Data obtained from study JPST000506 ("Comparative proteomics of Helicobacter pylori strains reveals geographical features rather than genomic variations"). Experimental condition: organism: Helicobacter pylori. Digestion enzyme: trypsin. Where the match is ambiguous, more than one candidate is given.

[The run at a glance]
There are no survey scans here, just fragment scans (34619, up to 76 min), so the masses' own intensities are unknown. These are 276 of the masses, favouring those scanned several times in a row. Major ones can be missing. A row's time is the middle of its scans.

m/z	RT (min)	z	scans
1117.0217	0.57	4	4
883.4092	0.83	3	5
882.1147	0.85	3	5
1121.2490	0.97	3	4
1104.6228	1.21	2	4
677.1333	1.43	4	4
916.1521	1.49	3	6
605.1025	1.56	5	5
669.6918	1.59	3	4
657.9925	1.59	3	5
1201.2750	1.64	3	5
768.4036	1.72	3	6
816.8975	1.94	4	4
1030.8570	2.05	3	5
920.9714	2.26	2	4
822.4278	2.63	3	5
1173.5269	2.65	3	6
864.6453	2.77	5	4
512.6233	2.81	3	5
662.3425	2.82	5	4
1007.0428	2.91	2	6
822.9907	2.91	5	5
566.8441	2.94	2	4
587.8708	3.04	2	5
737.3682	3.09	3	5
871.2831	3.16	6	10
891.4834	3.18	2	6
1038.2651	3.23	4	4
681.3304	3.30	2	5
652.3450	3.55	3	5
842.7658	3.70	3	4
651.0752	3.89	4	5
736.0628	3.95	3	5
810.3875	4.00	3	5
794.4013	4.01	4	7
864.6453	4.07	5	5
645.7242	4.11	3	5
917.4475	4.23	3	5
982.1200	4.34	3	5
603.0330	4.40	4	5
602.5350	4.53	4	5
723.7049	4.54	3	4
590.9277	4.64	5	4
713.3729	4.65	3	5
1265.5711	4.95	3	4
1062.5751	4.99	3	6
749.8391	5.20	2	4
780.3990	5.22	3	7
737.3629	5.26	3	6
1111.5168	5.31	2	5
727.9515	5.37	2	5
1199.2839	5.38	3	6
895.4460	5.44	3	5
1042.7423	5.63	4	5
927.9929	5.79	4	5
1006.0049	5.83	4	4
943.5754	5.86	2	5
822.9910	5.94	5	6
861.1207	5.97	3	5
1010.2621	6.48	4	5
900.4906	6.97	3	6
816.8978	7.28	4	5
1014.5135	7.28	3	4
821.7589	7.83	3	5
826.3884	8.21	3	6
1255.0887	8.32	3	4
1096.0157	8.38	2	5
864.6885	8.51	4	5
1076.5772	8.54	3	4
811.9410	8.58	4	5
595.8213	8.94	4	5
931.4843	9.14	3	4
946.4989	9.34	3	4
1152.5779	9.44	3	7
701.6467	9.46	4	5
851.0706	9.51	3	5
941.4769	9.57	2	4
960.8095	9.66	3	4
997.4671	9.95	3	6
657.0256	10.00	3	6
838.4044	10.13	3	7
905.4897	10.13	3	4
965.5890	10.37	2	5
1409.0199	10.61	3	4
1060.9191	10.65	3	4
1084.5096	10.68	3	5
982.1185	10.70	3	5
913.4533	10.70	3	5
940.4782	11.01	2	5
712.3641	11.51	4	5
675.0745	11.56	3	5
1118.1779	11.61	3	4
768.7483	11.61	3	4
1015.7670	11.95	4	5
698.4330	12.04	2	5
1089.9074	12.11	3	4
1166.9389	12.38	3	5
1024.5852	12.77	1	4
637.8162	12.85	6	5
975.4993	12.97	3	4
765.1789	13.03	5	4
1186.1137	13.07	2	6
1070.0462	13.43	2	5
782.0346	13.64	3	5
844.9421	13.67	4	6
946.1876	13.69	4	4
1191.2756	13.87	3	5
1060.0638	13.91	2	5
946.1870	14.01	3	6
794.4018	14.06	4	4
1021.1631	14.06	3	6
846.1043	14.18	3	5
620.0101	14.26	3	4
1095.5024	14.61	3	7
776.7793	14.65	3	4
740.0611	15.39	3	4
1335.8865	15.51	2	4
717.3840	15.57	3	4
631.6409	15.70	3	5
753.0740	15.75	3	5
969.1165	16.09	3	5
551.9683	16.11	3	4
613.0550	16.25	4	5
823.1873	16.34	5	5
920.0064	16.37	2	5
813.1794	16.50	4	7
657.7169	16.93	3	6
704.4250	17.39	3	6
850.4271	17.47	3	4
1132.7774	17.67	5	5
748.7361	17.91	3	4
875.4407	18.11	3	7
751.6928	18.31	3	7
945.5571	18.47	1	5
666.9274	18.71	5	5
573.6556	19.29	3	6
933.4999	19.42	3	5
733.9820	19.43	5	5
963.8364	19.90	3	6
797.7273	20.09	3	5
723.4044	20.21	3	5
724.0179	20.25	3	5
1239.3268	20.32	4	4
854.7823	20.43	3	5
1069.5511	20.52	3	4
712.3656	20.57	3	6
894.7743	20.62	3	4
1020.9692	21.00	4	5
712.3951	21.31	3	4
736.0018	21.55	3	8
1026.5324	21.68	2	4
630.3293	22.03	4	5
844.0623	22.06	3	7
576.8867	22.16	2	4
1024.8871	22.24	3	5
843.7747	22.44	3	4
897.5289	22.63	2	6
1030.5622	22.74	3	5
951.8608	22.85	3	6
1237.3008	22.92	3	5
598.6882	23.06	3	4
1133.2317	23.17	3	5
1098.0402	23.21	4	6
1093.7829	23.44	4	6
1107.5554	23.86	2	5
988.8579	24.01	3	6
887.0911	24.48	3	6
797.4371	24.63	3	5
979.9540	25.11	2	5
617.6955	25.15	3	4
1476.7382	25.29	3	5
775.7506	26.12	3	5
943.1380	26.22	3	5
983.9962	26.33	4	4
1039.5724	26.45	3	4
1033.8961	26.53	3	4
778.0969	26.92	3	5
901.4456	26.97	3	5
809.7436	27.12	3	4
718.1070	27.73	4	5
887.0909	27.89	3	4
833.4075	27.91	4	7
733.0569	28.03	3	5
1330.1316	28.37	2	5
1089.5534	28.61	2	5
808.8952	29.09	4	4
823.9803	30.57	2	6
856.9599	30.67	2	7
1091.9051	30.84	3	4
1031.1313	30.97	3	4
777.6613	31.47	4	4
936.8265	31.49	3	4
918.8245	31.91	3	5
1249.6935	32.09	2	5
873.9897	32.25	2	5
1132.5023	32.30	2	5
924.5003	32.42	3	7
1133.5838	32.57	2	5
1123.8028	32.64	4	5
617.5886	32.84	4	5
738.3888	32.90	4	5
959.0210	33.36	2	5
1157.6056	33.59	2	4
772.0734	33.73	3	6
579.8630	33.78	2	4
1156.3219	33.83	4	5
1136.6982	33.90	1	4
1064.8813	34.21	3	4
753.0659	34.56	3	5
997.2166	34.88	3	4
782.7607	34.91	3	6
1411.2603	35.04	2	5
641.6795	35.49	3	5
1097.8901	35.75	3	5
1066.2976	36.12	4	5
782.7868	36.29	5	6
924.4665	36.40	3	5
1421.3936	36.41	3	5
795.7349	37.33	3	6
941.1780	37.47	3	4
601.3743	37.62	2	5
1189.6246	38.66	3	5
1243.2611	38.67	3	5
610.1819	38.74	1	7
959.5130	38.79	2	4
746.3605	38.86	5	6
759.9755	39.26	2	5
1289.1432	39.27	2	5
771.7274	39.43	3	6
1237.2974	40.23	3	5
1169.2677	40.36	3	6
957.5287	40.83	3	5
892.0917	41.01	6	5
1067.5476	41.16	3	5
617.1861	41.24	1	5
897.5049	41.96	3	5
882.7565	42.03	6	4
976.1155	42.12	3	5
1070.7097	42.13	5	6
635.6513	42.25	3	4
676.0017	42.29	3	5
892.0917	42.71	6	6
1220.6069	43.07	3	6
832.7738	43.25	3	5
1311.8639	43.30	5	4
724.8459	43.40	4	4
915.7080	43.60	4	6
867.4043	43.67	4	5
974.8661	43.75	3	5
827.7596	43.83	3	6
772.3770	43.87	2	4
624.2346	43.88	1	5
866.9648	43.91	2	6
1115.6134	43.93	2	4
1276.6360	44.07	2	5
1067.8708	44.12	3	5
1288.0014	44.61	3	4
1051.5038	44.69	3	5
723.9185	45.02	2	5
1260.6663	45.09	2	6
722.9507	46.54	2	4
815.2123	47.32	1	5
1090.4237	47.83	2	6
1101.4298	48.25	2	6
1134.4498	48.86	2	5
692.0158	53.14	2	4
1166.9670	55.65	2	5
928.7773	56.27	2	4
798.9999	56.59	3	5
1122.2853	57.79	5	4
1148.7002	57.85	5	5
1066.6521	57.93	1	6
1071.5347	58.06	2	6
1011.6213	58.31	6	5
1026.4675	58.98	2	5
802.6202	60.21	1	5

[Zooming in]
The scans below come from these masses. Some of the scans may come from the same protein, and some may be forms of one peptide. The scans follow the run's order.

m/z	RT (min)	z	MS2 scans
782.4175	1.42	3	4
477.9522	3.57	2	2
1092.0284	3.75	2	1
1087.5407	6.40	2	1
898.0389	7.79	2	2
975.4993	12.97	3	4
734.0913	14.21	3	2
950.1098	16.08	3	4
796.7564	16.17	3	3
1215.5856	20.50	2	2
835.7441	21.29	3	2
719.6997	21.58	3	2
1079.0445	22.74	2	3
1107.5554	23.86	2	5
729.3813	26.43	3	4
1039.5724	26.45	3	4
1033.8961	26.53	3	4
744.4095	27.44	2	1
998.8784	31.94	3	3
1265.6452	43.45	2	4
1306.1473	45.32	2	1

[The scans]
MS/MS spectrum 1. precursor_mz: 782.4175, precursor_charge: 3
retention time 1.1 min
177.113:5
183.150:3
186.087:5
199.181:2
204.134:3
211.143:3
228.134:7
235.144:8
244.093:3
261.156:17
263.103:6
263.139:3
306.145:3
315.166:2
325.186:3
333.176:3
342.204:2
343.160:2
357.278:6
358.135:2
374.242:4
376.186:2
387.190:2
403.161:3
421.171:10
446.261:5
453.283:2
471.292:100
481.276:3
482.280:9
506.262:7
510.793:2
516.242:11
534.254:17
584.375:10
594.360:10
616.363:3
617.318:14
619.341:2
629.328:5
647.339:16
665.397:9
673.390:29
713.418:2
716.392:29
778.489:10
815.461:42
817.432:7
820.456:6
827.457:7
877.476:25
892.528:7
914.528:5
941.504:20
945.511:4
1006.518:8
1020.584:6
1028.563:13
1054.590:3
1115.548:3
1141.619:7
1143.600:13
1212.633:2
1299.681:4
Peak assignments:
261.156 y2
374.242 y3
471.292 y4
584.375 y5
713.418 y6
827.457 y7
941.504 y8
1054.590 y9
1141.619 y10
1299.681 y12
306.145 b3
421.171 b4
534.254 b5
647.339 b6
945.511 b9
453.283 y4-H2O
403.161 b4-H2O
516.242 b5-H2O
629.328 b6-H2O
506.262 a5
619.341 a6
183.150 internal-LP-CO
186.087 internal-NA
211.143 internal-LP
228.134 internal-IN
244.093 internal-NE
263.103 internal-FD
315.166 internal-SLN
325.186 internal-PLN
342.204 internal-DLI
358.135 internal-NNE
376.186 internal-FDL
Possible sequences: {"SAFDLIINATSASLNNELPLNK": "99%"}
Protein: Shikimate dehydrogenase (NADP(+)) (aroE, A0A1A9HC25)

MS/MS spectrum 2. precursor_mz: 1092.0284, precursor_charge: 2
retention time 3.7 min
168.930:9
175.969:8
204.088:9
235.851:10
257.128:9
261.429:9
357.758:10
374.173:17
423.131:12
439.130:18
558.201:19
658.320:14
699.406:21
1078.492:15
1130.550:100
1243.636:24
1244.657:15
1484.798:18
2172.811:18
Peak assignments:
658.320 y5
1130.550 y9
1243.636 y10
439.130 b3
374.173 internal-PFE
423.131 internal-C[Carbamidomethyl]DF
Possible sequences: {"YC[Carbamidomethyl]DFLGAILPFEVGYYQK": "90%"}
Protein: Lipid-A-disaccharide synthase (lpxB, A0AAD1G459)

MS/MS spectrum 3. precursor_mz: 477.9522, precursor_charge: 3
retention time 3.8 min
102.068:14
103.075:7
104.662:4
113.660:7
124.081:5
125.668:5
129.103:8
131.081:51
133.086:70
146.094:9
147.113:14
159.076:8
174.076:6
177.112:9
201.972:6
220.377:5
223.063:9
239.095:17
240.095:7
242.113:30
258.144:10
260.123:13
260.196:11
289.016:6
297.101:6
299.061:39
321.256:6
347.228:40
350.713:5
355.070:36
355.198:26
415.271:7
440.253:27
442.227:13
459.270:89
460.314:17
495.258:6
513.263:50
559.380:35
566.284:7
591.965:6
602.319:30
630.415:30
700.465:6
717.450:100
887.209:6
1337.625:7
Peak assignments: no ion series assigned
Possible sequences: unknown

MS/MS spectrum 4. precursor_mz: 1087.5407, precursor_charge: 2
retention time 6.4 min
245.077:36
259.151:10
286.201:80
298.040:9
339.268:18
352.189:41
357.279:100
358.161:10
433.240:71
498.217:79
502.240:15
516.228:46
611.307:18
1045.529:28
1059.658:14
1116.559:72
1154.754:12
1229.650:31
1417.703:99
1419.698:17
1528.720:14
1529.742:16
Peak assignments:
433.240 y4
1045.529 y10
1116.559 y11
1229.650 y12
1417.703 y14
245.077 b2
358.161 b3
516.228 b5
1528.720 y15-NH3
498.217 b5-H2O
611.307 b6-H2O
Possible sequences: {"DEISAIQGMIANAQEAVAQSK": "90%"}
Protein: a variant or close relative of Adhesin-binding fucosylated histo-blood group antigen (babB, Q7WV77)

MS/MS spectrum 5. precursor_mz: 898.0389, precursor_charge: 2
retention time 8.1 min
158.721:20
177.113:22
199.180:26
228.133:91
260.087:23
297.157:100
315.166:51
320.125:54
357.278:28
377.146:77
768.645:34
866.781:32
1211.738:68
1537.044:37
Peak assignments:
1211.738 y12
228.133 b2
315.166 b3
297.157 b3-H2O
Possible sequences: {"NLSVGLGLNVEGLLGVLK": "60%"}
Protein: Nucleoside triphosphate pyrophosphatase (EGM89_05185, A0AB74KM51), if the peptide is right

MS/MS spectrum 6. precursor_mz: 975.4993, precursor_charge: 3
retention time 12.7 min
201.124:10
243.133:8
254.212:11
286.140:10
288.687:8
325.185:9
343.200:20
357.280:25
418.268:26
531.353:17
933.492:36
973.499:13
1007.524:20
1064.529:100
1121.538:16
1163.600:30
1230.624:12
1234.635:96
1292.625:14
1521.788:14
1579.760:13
Peak assignments:
418.268 y4
531.353 y5
933.492 y9
1064.529 y10
1163.600 y11
1292.625 y12
1121.538 b10
1234.635 b11
201.124 y2-NH3
243.133 internal-IE
286.140 internal-IGD
Possible sequences: {"KLDTLSYNDALIGDIEVMDDTAISLAK": "90%"}
Protein: Uridylate kinase (pyrH, P56106)

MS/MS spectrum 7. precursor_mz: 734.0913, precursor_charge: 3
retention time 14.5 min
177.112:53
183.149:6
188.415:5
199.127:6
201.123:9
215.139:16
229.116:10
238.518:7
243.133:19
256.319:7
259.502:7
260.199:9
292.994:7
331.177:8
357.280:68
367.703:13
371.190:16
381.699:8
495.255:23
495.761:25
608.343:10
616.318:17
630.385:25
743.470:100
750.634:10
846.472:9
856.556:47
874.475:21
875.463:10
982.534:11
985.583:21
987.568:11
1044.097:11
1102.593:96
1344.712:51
Peak assignments:
260.199 y2
630.385 y5
743.470 y6
856.556 y7
1044.097 y18²⁺
874.475 b8
987.568 b9
1102.593 b10
608.343 b11²⁺
1344.712 b12
183.149 a2
215.139 internal-LE-CO
243.133 internal-LE
Possible sequences: {"IPLNEHGLLDLEILEQILK": "99%"}
Protein: Cysteine desulfurase (BIZ48_05495, A0A1Q9J8T5)

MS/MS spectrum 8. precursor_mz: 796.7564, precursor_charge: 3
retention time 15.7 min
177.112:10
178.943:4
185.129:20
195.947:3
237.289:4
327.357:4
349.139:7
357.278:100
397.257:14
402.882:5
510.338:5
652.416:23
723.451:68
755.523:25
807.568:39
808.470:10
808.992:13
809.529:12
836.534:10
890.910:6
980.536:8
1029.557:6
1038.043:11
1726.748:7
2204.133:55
Peak assignments:
397.257 y3
510.338 y4
652.416 y6
723.451 y7
836.534 y8
980.536 y18²⁺
1038.043 y19²⁺
2204.133 y20
185.129 b2
Possible sequences: {"ALEDNDDPNRIADLIAAALHLK": "90%"}
Protein: Lon protease (lon, A0A6F8EKQ1)

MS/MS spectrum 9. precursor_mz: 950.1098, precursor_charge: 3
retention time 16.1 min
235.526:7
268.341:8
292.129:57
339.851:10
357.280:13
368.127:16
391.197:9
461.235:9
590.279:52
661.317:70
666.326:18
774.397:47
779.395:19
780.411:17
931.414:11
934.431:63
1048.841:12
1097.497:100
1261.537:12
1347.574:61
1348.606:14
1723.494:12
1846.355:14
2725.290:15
Peak assignments:
461.235 y4
590.279 y5
661.317 y6
774.397 y7
934.431 y8
1097.497 y9
292.129 b3
391.197 b4
666.326 b6
Possible sequences: {"SGFVQFLTNTFSTASYYC[Carbamidomethyl]LAEENAK": "90%"}
Protein: Cytotoxin associated protein A (cagA, Q14U65)

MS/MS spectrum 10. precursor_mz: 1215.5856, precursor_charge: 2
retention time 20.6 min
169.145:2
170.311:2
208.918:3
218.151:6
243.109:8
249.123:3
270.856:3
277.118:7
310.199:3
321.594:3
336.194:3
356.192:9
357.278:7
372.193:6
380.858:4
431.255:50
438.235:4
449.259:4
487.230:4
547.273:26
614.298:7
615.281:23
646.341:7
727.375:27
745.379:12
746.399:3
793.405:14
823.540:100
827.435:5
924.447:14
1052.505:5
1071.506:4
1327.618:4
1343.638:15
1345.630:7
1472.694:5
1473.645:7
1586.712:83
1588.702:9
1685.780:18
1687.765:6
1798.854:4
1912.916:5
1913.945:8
Peak assignments:
218.151 y2
547.273 y5
646.341 y6
793.405 y7
924.447 y8
1052.505 y9
1343.638 y11
1472.694 y12
1586.712 y13
1685.780 y14
1798.854 y15
1912.916 y16
277.118 b2
745.379 b6
372.193 b3-H2O
614.298 b5-H2O
615.281 b5-NH3
727.375 b6-H2O
827.435 b7-NH3
249.123 a2
243.109 internal-QN
356.192 internal-LQN
Possible sequences: {"EFLQNLVNEQYQMFVDDVAK": "99%"}
Protein: Endopeptidase IV (BB406_07345, A0AAE5U800)

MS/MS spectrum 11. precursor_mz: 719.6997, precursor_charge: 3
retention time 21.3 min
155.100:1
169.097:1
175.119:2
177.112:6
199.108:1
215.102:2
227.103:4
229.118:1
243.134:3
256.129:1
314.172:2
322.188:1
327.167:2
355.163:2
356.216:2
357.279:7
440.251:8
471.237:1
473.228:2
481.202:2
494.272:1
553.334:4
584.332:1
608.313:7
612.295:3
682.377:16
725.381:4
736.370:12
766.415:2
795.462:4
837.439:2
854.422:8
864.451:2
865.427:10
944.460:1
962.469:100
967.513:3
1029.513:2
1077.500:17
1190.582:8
Peak assignments:
175.119 y1
322.188 y2
494.272 y4
608.313 y5
736.370 y6
865.427 y7
962.469 y8
1077.500 y9
1190.582 y10
612.295 b7
725.381 b8
854.422 b9
967.513 b10
944.460 y8-H2O
473.228 y8-NH3²⁺
481.202 b6-H2O
169.097 internal-PA
199.108 internal-PE-CO
227.103 internal-PE
229.118 internal-LD
243.134 internal-LE
256.129 internal-PAS
327.167 internal-PASA
355.163 internal-PEQ
356.216 internal-LLE
440.251 internal-PASAL
553.334 internal-PASALL
Possible sequences: {"GDPASALLEILDPEQNTAFR": "99%"}
Protein: a variant or close relative of Lon protease (lon, A0A6F8EKQ1)

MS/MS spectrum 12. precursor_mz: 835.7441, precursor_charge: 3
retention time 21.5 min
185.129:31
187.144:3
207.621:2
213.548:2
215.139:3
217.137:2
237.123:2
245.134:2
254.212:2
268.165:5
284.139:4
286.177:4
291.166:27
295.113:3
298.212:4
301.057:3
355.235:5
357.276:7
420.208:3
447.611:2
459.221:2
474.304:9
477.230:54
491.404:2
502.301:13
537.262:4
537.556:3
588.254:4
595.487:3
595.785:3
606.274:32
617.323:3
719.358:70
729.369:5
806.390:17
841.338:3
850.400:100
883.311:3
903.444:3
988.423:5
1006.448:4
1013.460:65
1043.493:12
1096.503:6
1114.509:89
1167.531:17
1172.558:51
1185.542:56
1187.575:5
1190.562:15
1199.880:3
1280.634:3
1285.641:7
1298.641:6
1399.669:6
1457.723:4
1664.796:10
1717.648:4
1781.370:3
Peak assignments:
291.166 y3
420.208 y4
477.230 y5
606.274 y6
850.400 y8
1013.460 y9
1114.509 y10
1185.542 y11
1298.641 y12
1399.669 y13
185.129 b2
298.212 b3
355.235 b4
502.301 b5
719.358 b7
806.390 b8
903.444 b9
459.221 y5-H2O
588.254 y6-H2O
1096.503 y10-H2O
1167.531 y11-H2O
1280.634 y12-H2O
474.304 a5
187.144 internal-TL-CO
215.139 internal-TL
217.137 internal-MI-CO
245.134 internal-MI
268.165 internal-TLA-H2O
286.177 internal-TLA
295.113 internal-YM
Possible sequences: {"ALIGFC[Carbamidomethyl]GSPW[Oxidation]TLATYMIEGEGSK isolated at M+1": "85%"}
Protein: Uroporphyrinogen decarboxylase (hemE, O25325)

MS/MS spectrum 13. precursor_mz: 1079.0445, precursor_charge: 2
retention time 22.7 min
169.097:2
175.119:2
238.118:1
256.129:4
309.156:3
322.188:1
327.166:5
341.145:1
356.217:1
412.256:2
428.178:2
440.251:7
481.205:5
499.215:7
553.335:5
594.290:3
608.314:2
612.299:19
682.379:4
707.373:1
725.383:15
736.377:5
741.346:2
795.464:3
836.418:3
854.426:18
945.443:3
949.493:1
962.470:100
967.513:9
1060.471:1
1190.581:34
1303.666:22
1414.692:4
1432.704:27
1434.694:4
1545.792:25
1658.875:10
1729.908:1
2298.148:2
Same neutral mass as scan 11, at another charge. Recurring here: that scan's b9, b10, y1, y2, y5, y6, y8 and y10.
Peak assignments:
175.119 y1
322.188 y2
608.314 y5
736.377 y6
962.470 y8
1190.581 y10
1303.666 y11
1432.704 y12
1545.792 y13
1658.875 y14
1729.908 y15
341.145 b4
428.178 b5
499.215 b6
612.299 b7
725.383 b8
854.426 b9
967.513 b10
945.443 y8-NH3
1060.471 y9-NH3
1414.692 y12-H2O
481.205 b6-H2O
594.290 b7-H2O
707.373 b8-H2O
836.418 b9-H2O
949.493 b10-H2O
169.097 internal-PA
238.118 internal-PAS-H2O
256.129 internal-PAS
327.166 internal-PASA
356.217 internal-LLE
440.251 internal-PASAL
553.335 internal-PASALL
Possible sequences: {"GDPASALLEILDPEQNTAFR": "99%"}
Protein: a variant or close relative of Lon protease (lon, A0A6F8EKQ1)

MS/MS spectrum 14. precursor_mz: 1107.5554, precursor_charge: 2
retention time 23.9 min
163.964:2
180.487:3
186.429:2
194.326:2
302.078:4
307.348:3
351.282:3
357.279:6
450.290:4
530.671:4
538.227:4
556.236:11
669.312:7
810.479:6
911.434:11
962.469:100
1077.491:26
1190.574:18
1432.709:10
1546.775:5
Peak assignments:
962.469 y8
1077.491 y9
1190.574 y10
1432.709 y12
556.236 b6
669.312 b7
911.434 b9
538.227 b6-H2O
Possible sequences: {"[Carbamidomethyl]-GDPASALLEILDPEQNTAFR": "35%"}
Protein: a variant or close relative of Lon protease (lon, A0A6F8EKQ1), if the peptide is right

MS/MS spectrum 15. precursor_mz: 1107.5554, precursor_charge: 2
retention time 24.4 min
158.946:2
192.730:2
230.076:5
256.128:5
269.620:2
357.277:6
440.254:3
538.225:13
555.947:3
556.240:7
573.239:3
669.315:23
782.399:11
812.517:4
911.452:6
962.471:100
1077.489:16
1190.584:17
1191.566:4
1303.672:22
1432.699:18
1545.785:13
Peak assignments:
962.471 y8
1077.489 y9
1190.584 y10
1303.672 y11
1432.699 y12
1545.785 y13
230.076 b2
556.240 b6
669.315 b7
782.399 b8
911.452 b9
538.225 b6-H2O
256.128 internal-PAS
Possible sequences: {"[Carbamidomethyl]-GDPASALLEILDPEQNTAFR": "35%"}
Protein: a variant or close relative of Lon protease (lon, A0A6F8EKQ1), if the peptide is right

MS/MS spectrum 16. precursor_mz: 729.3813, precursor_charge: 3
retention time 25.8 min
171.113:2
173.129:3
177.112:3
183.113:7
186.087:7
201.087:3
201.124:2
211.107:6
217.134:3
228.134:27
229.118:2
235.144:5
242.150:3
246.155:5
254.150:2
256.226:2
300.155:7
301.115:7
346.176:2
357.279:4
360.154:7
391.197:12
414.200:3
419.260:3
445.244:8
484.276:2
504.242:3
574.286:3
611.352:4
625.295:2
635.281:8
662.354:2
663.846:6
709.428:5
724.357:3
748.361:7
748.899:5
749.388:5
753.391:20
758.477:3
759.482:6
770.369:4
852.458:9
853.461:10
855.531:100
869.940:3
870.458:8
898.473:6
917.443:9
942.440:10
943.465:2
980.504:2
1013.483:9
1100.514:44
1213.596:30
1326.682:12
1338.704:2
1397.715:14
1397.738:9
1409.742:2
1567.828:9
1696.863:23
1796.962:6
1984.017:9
Peak assignments: no ion series assigned
Possible sequences: unknown
A peptide near this m/z would explain some peaks: ANDLGGLEFLGQLPGTLGALVK/3 at m/z 728.41, with b2 186.087, b3 301.115, b4 414.200, y8 758.477, b8 770.369, y9 855.531, b9 917.443

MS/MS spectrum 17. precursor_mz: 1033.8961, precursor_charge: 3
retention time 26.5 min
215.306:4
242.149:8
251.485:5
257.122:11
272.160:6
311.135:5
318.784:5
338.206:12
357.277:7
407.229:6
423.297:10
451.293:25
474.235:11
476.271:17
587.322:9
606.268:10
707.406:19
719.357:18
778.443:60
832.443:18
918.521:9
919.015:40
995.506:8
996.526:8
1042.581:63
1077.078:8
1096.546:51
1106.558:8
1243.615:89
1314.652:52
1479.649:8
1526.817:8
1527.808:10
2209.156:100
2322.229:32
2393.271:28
Peak assignments:
606.268 y6
719.357 y7
832.443 y8
1042.581 y10
1526.817 y14
918.521 y17²⁺
2209.156 y21
2322.229 y22
2393.271 y23
338.206 b3
451.293 b4
707.406 b6
778.443 b7
1096.546 y21-NH3²⁺
423.297 a4
242.149 internal-IQ
257.122 internal-QQ
1527.808 y14 M+1
Possible sequences: {"[Gln->pyro-Glu]-QILIQQALGSNDPIVYAHLPIILDEASGK": "90%"}
Protein: a variant or close relative of GlutamylGlutaminyl-tRNA synthetase (gltX2, Q9ZLJ1)

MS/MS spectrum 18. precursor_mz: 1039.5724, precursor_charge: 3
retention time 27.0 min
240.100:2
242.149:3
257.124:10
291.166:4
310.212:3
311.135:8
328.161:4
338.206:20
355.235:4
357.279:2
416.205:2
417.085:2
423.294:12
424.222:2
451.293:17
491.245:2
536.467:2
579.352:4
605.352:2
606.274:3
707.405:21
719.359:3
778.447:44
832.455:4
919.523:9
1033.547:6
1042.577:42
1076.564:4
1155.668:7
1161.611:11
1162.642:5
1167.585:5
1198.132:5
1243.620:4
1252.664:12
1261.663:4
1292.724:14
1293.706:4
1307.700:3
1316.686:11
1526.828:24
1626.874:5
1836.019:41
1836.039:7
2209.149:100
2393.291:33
Compared with scan 17, this peptide measures about 17.03 Da heavier. Shared peaks include scan 17's y6, y7, y8, y10, y14, y21 and y23. Moved by the same mass: that scan's b3 to 355.235.
Peak assignments:
291.166 y3
491.245 y5
606.274 y6
719.359 y7
832.455 y8
1042.577 y10
1155.668 y11
1292.724 y12
1526.828 y14
1836.019 y17
1076.564 y20²⁺
2209.149 y21
1161.611 y22²⁺
2393.291 y23
242.149 b2
355.235 b3
1252.664 y24-NH3²⁺
1316.686 y25-NH3²⁺
338.206 b3-NH3
451.293 b4-NH3
579.352 b5-NH3
707.405 b6-NH3
778.447 b7-NH3
1033.547 prec-H2O³⁺
257.124 internal-QQ
310.212 internal-PIV
328.161 internal-QQA
Possible sequences: {"QILIQQALGSNDPIVYAHLPIILDEASGK": "99%"}
Protein: a variant or close relative of GlutamylGlutaminyl-tRNA synthetase (gltX2, Q9ZLJ1)

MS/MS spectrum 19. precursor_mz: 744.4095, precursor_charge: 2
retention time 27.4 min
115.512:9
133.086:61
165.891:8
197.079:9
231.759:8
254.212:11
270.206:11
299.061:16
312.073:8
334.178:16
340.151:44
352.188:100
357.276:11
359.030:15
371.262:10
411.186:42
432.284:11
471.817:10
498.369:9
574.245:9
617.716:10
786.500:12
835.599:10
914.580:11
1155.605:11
Peak assignments:
432.284 y4
786.500 y7
914.580 y8
340.151 b3
411.186 b4
574.245 b5
Possible sequences: {"LN[Ammonia-loss]EAYQILQTALK": "25%", "IN[Ammonia-loss]EAYQILQTALK": "15%"}
The sequence fits with Ile and with Leu.
Protein: Adhesin-binding fucosylated histo-blood group antigen (babB, Q7WV77), if the peptide is right

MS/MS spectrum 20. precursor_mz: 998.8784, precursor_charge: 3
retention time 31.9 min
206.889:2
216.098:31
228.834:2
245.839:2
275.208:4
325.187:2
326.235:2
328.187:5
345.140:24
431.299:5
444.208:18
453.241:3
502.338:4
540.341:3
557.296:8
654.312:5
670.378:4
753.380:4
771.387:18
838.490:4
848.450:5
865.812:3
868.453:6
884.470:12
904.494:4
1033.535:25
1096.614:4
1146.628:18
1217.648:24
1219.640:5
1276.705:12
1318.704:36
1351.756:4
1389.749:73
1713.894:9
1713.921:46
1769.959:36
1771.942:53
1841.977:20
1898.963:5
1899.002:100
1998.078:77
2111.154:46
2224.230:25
Peak assignments:
275.208 y2
431.299 y4
502.338 y5
904.494 y8
1033.535 y9
216.098 b2
345.140 b3
1096.614 y23-H2O²⁺
1146.628 y24-NH3²⁺
Possible sequences: {"SQEILDVLIVGAGPGGIATAVEC[Carbamidomethyl]EIAGVKK": "60%"}
Protein: a variant or close relative of NAD(P)/FAD-dependent oxidoreductase (C2842_06015, A0AAC8SB88), if the peptide is right

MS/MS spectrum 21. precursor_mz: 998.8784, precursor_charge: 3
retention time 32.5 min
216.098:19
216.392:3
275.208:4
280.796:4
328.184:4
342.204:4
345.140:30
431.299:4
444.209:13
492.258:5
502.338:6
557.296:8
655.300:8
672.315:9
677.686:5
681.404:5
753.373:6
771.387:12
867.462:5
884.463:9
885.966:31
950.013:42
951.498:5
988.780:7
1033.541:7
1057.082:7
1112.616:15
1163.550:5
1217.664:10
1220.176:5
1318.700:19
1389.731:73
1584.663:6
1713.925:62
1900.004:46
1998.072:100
Peak assignments:
275.208 y2
431.299 y4
502.338 y5
1033.541 y9
216.098 b2
345.140 b3
Possible sequences: {"SQEILDVLIVGAGPGGIATAVEC[Carbamidomethyl]EIAGVKK": "60%"}
Protein: a variant or close relative of NAD(P)/FAD-dependent oxidoreductase (C2842_06015, A0AAC8SB88), if the peptide is right

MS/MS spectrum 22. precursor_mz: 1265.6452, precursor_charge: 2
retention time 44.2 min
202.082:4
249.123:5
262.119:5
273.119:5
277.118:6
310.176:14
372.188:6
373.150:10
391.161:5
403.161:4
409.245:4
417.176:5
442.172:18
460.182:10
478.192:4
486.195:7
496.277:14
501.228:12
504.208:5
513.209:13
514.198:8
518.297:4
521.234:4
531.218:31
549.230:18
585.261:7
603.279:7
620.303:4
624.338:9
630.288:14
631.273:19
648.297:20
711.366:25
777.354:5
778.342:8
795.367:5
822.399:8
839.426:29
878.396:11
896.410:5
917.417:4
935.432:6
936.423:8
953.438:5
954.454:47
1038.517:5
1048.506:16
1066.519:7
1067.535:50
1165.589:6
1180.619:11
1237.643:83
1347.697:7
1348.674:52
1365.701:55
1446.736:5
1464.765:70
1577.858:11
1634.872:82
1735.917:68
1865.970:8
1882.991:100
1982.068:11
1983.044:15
Peak assignments:
310.176 y2
409.245 y3
496.277 y4
624.338 y5
711.366 y6
839.426 y7
954.454 y8
1067.535 y9
1180.619 y10
1237.643 y11
1365.701 y12
1464.765 y13
1577.858 y14
1634.872 y15
1735.917 y16
1882.991 y17
1982.068 y18
277.118 b2
391.161 b3
478.192 b4
549.230 b5
648.297 b6
795.367 b7
896.410 b8
953.438 b9
1066.519 b10
1165.589 b11
822.399 y7-NH3
1347.697 y12-H2O
1348.674 y12-NH3
1865.970 y17-NH3
373.150 b3-H2O
460.182 b4-H2O
531.218 b5-H2O
630.288 b6-H2O
631.273 b6-NH3
777.354 b7-H2O
778.342 b7-NH3
878.396 b8-H2O
935.432 b9-H2O
1048.506 b10-H2O
1446.736 b14-NH3
249.123 a2
521.234 a5
620.303 a6
202.082 internal-NS
262.119 internal-FN
273.119 internal-NSA
372.188 internal-NSAV
Possible sequences: {"EFNSAVFTGLVQGIIDQSQSVYK": "99%"}
Protein: a variant or close relative of Adhesin (alpA, A0PAR8)

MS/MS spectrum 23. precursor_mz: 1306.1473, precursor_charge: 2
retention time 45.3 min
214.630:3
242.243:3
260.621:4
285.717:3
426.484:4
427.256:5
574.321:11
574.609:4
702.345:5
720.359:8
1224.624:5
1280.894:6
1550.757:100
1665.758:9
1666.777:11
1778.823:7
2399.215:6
Peak assignments:
574.321 y5
1550.757 y14
1665.758 y15
720.359 b7
702.345 b7-H2O
Possible sequences: {"LSSGIDFIIDPGFSSSEWVLENAK": "60%"}
Protein: Metallo-hydrolase (HPATCC43504_01010, A0AAD1DAY1), if the peptide is right

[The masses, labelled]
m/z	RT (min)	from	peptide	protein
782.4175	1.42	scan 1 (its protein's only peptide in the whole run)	SAFDLIINATSASLNNELPLNK	aroE (rests on one peptide)
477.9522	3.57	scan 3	unassigned	-
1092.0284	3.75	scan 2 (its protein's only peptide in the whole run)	YC[Carbamidomethyl]DFLGAILPFEVGYYQK	lpxB (rests on one peptide)
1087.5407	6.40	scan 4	DEISAIQGMIANAQEAVAQSK	a variant or close relative of babB
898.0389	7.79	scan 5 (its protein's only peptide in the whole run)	NLSVGLGLNVEGLLGVLK (uncertain)	Nucleoside triphosphate pyrophosphatase (A0AB74KM51), if the peptide is right (rests on one peptide)
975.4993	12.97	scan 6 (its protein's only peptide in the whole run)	KLDTLSYNDALIGDIEVMDDTAISLAK	pyrH (rests on one peptide)
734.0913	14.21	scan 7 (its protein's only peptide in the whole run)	IPLNEHGLLDLEILEQILK	Cysteine desulfurase (A0A1Q9J8T5) (rests on one peptide)
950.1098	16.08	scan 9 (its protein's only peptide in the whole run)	SGFVQFLTNTFSTASYYC[Carbamidomethyl]LAEENAK	cagA (rests on one peptide)
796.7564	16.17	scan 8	ALEDNDDPNRIADLIAAALHLK	lon
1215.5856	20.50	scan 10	EFLQNLVNEQYQMFVDDVAK	Endopeptidase IV (A0AAE5U800)
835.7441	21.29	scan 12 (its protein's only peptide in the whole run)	ALIGFC[Carbamidomethyl]GSPW[Oxidation]TLATYMIEGEGSK isolated at M+1	hemE (rests on one peptide)
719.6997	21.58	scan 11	GDPASALLEILDPEQNTAFR	a variant or close relative of lon
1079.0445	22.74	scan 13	GDPASALLEILDPEQNTAFR	a variant or close relative of lon
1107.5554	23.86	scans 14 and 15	[Carbamidomethyl]-GDPASALLEILDPEQNTAFR (only a guess)	a variant or close relative of lon, if the peptide is right
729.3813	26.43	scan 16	unassigned	-
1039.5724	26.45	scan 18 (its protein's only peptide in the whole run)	QILIQQALGSNDPIVYAHLPIILDEASGK	a variant or close relative of gltX2 (rests on one peptide)
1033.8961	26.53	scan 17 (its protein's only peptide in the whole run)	[Gln->pyro-Glu]-QILIQQALGSNDPIVYAHLPIILDEASGK	a variant or close relative of gltX2 (rests on one peptide)
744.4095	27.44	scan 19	LN[Ammonia-loss]EAYQILQTALK (only a guess)	babB, if the peptide is right
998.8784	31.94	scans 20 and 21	SQEILDVLIVGAGPGGIATAVEC[Carbamidomethyl]EIAGVKK (uncertain)	a variant or close relative of NAD(P)/FAD-dependent oxidoreductase (A0AAC8SB88), if the peptide is right
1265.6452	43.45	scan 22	EFNSAVFTGLVQGIIDQSQSVYK	a variant or close relative of alpA
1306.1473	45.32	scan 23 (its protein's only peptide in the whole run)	LSSGIDFIIDPGFSSSEWVLENAK (uncertain)	Metallo-hydrolase (A0AAD1DAY1), if the peptide is right (rests on one peptide)

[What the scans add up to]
- Scans 8, 11 and 13: 2 peptides of Lon protease (lon, A0A6F8EKQ1) or of its close relatives. Scans 14 and 15 may belong here too.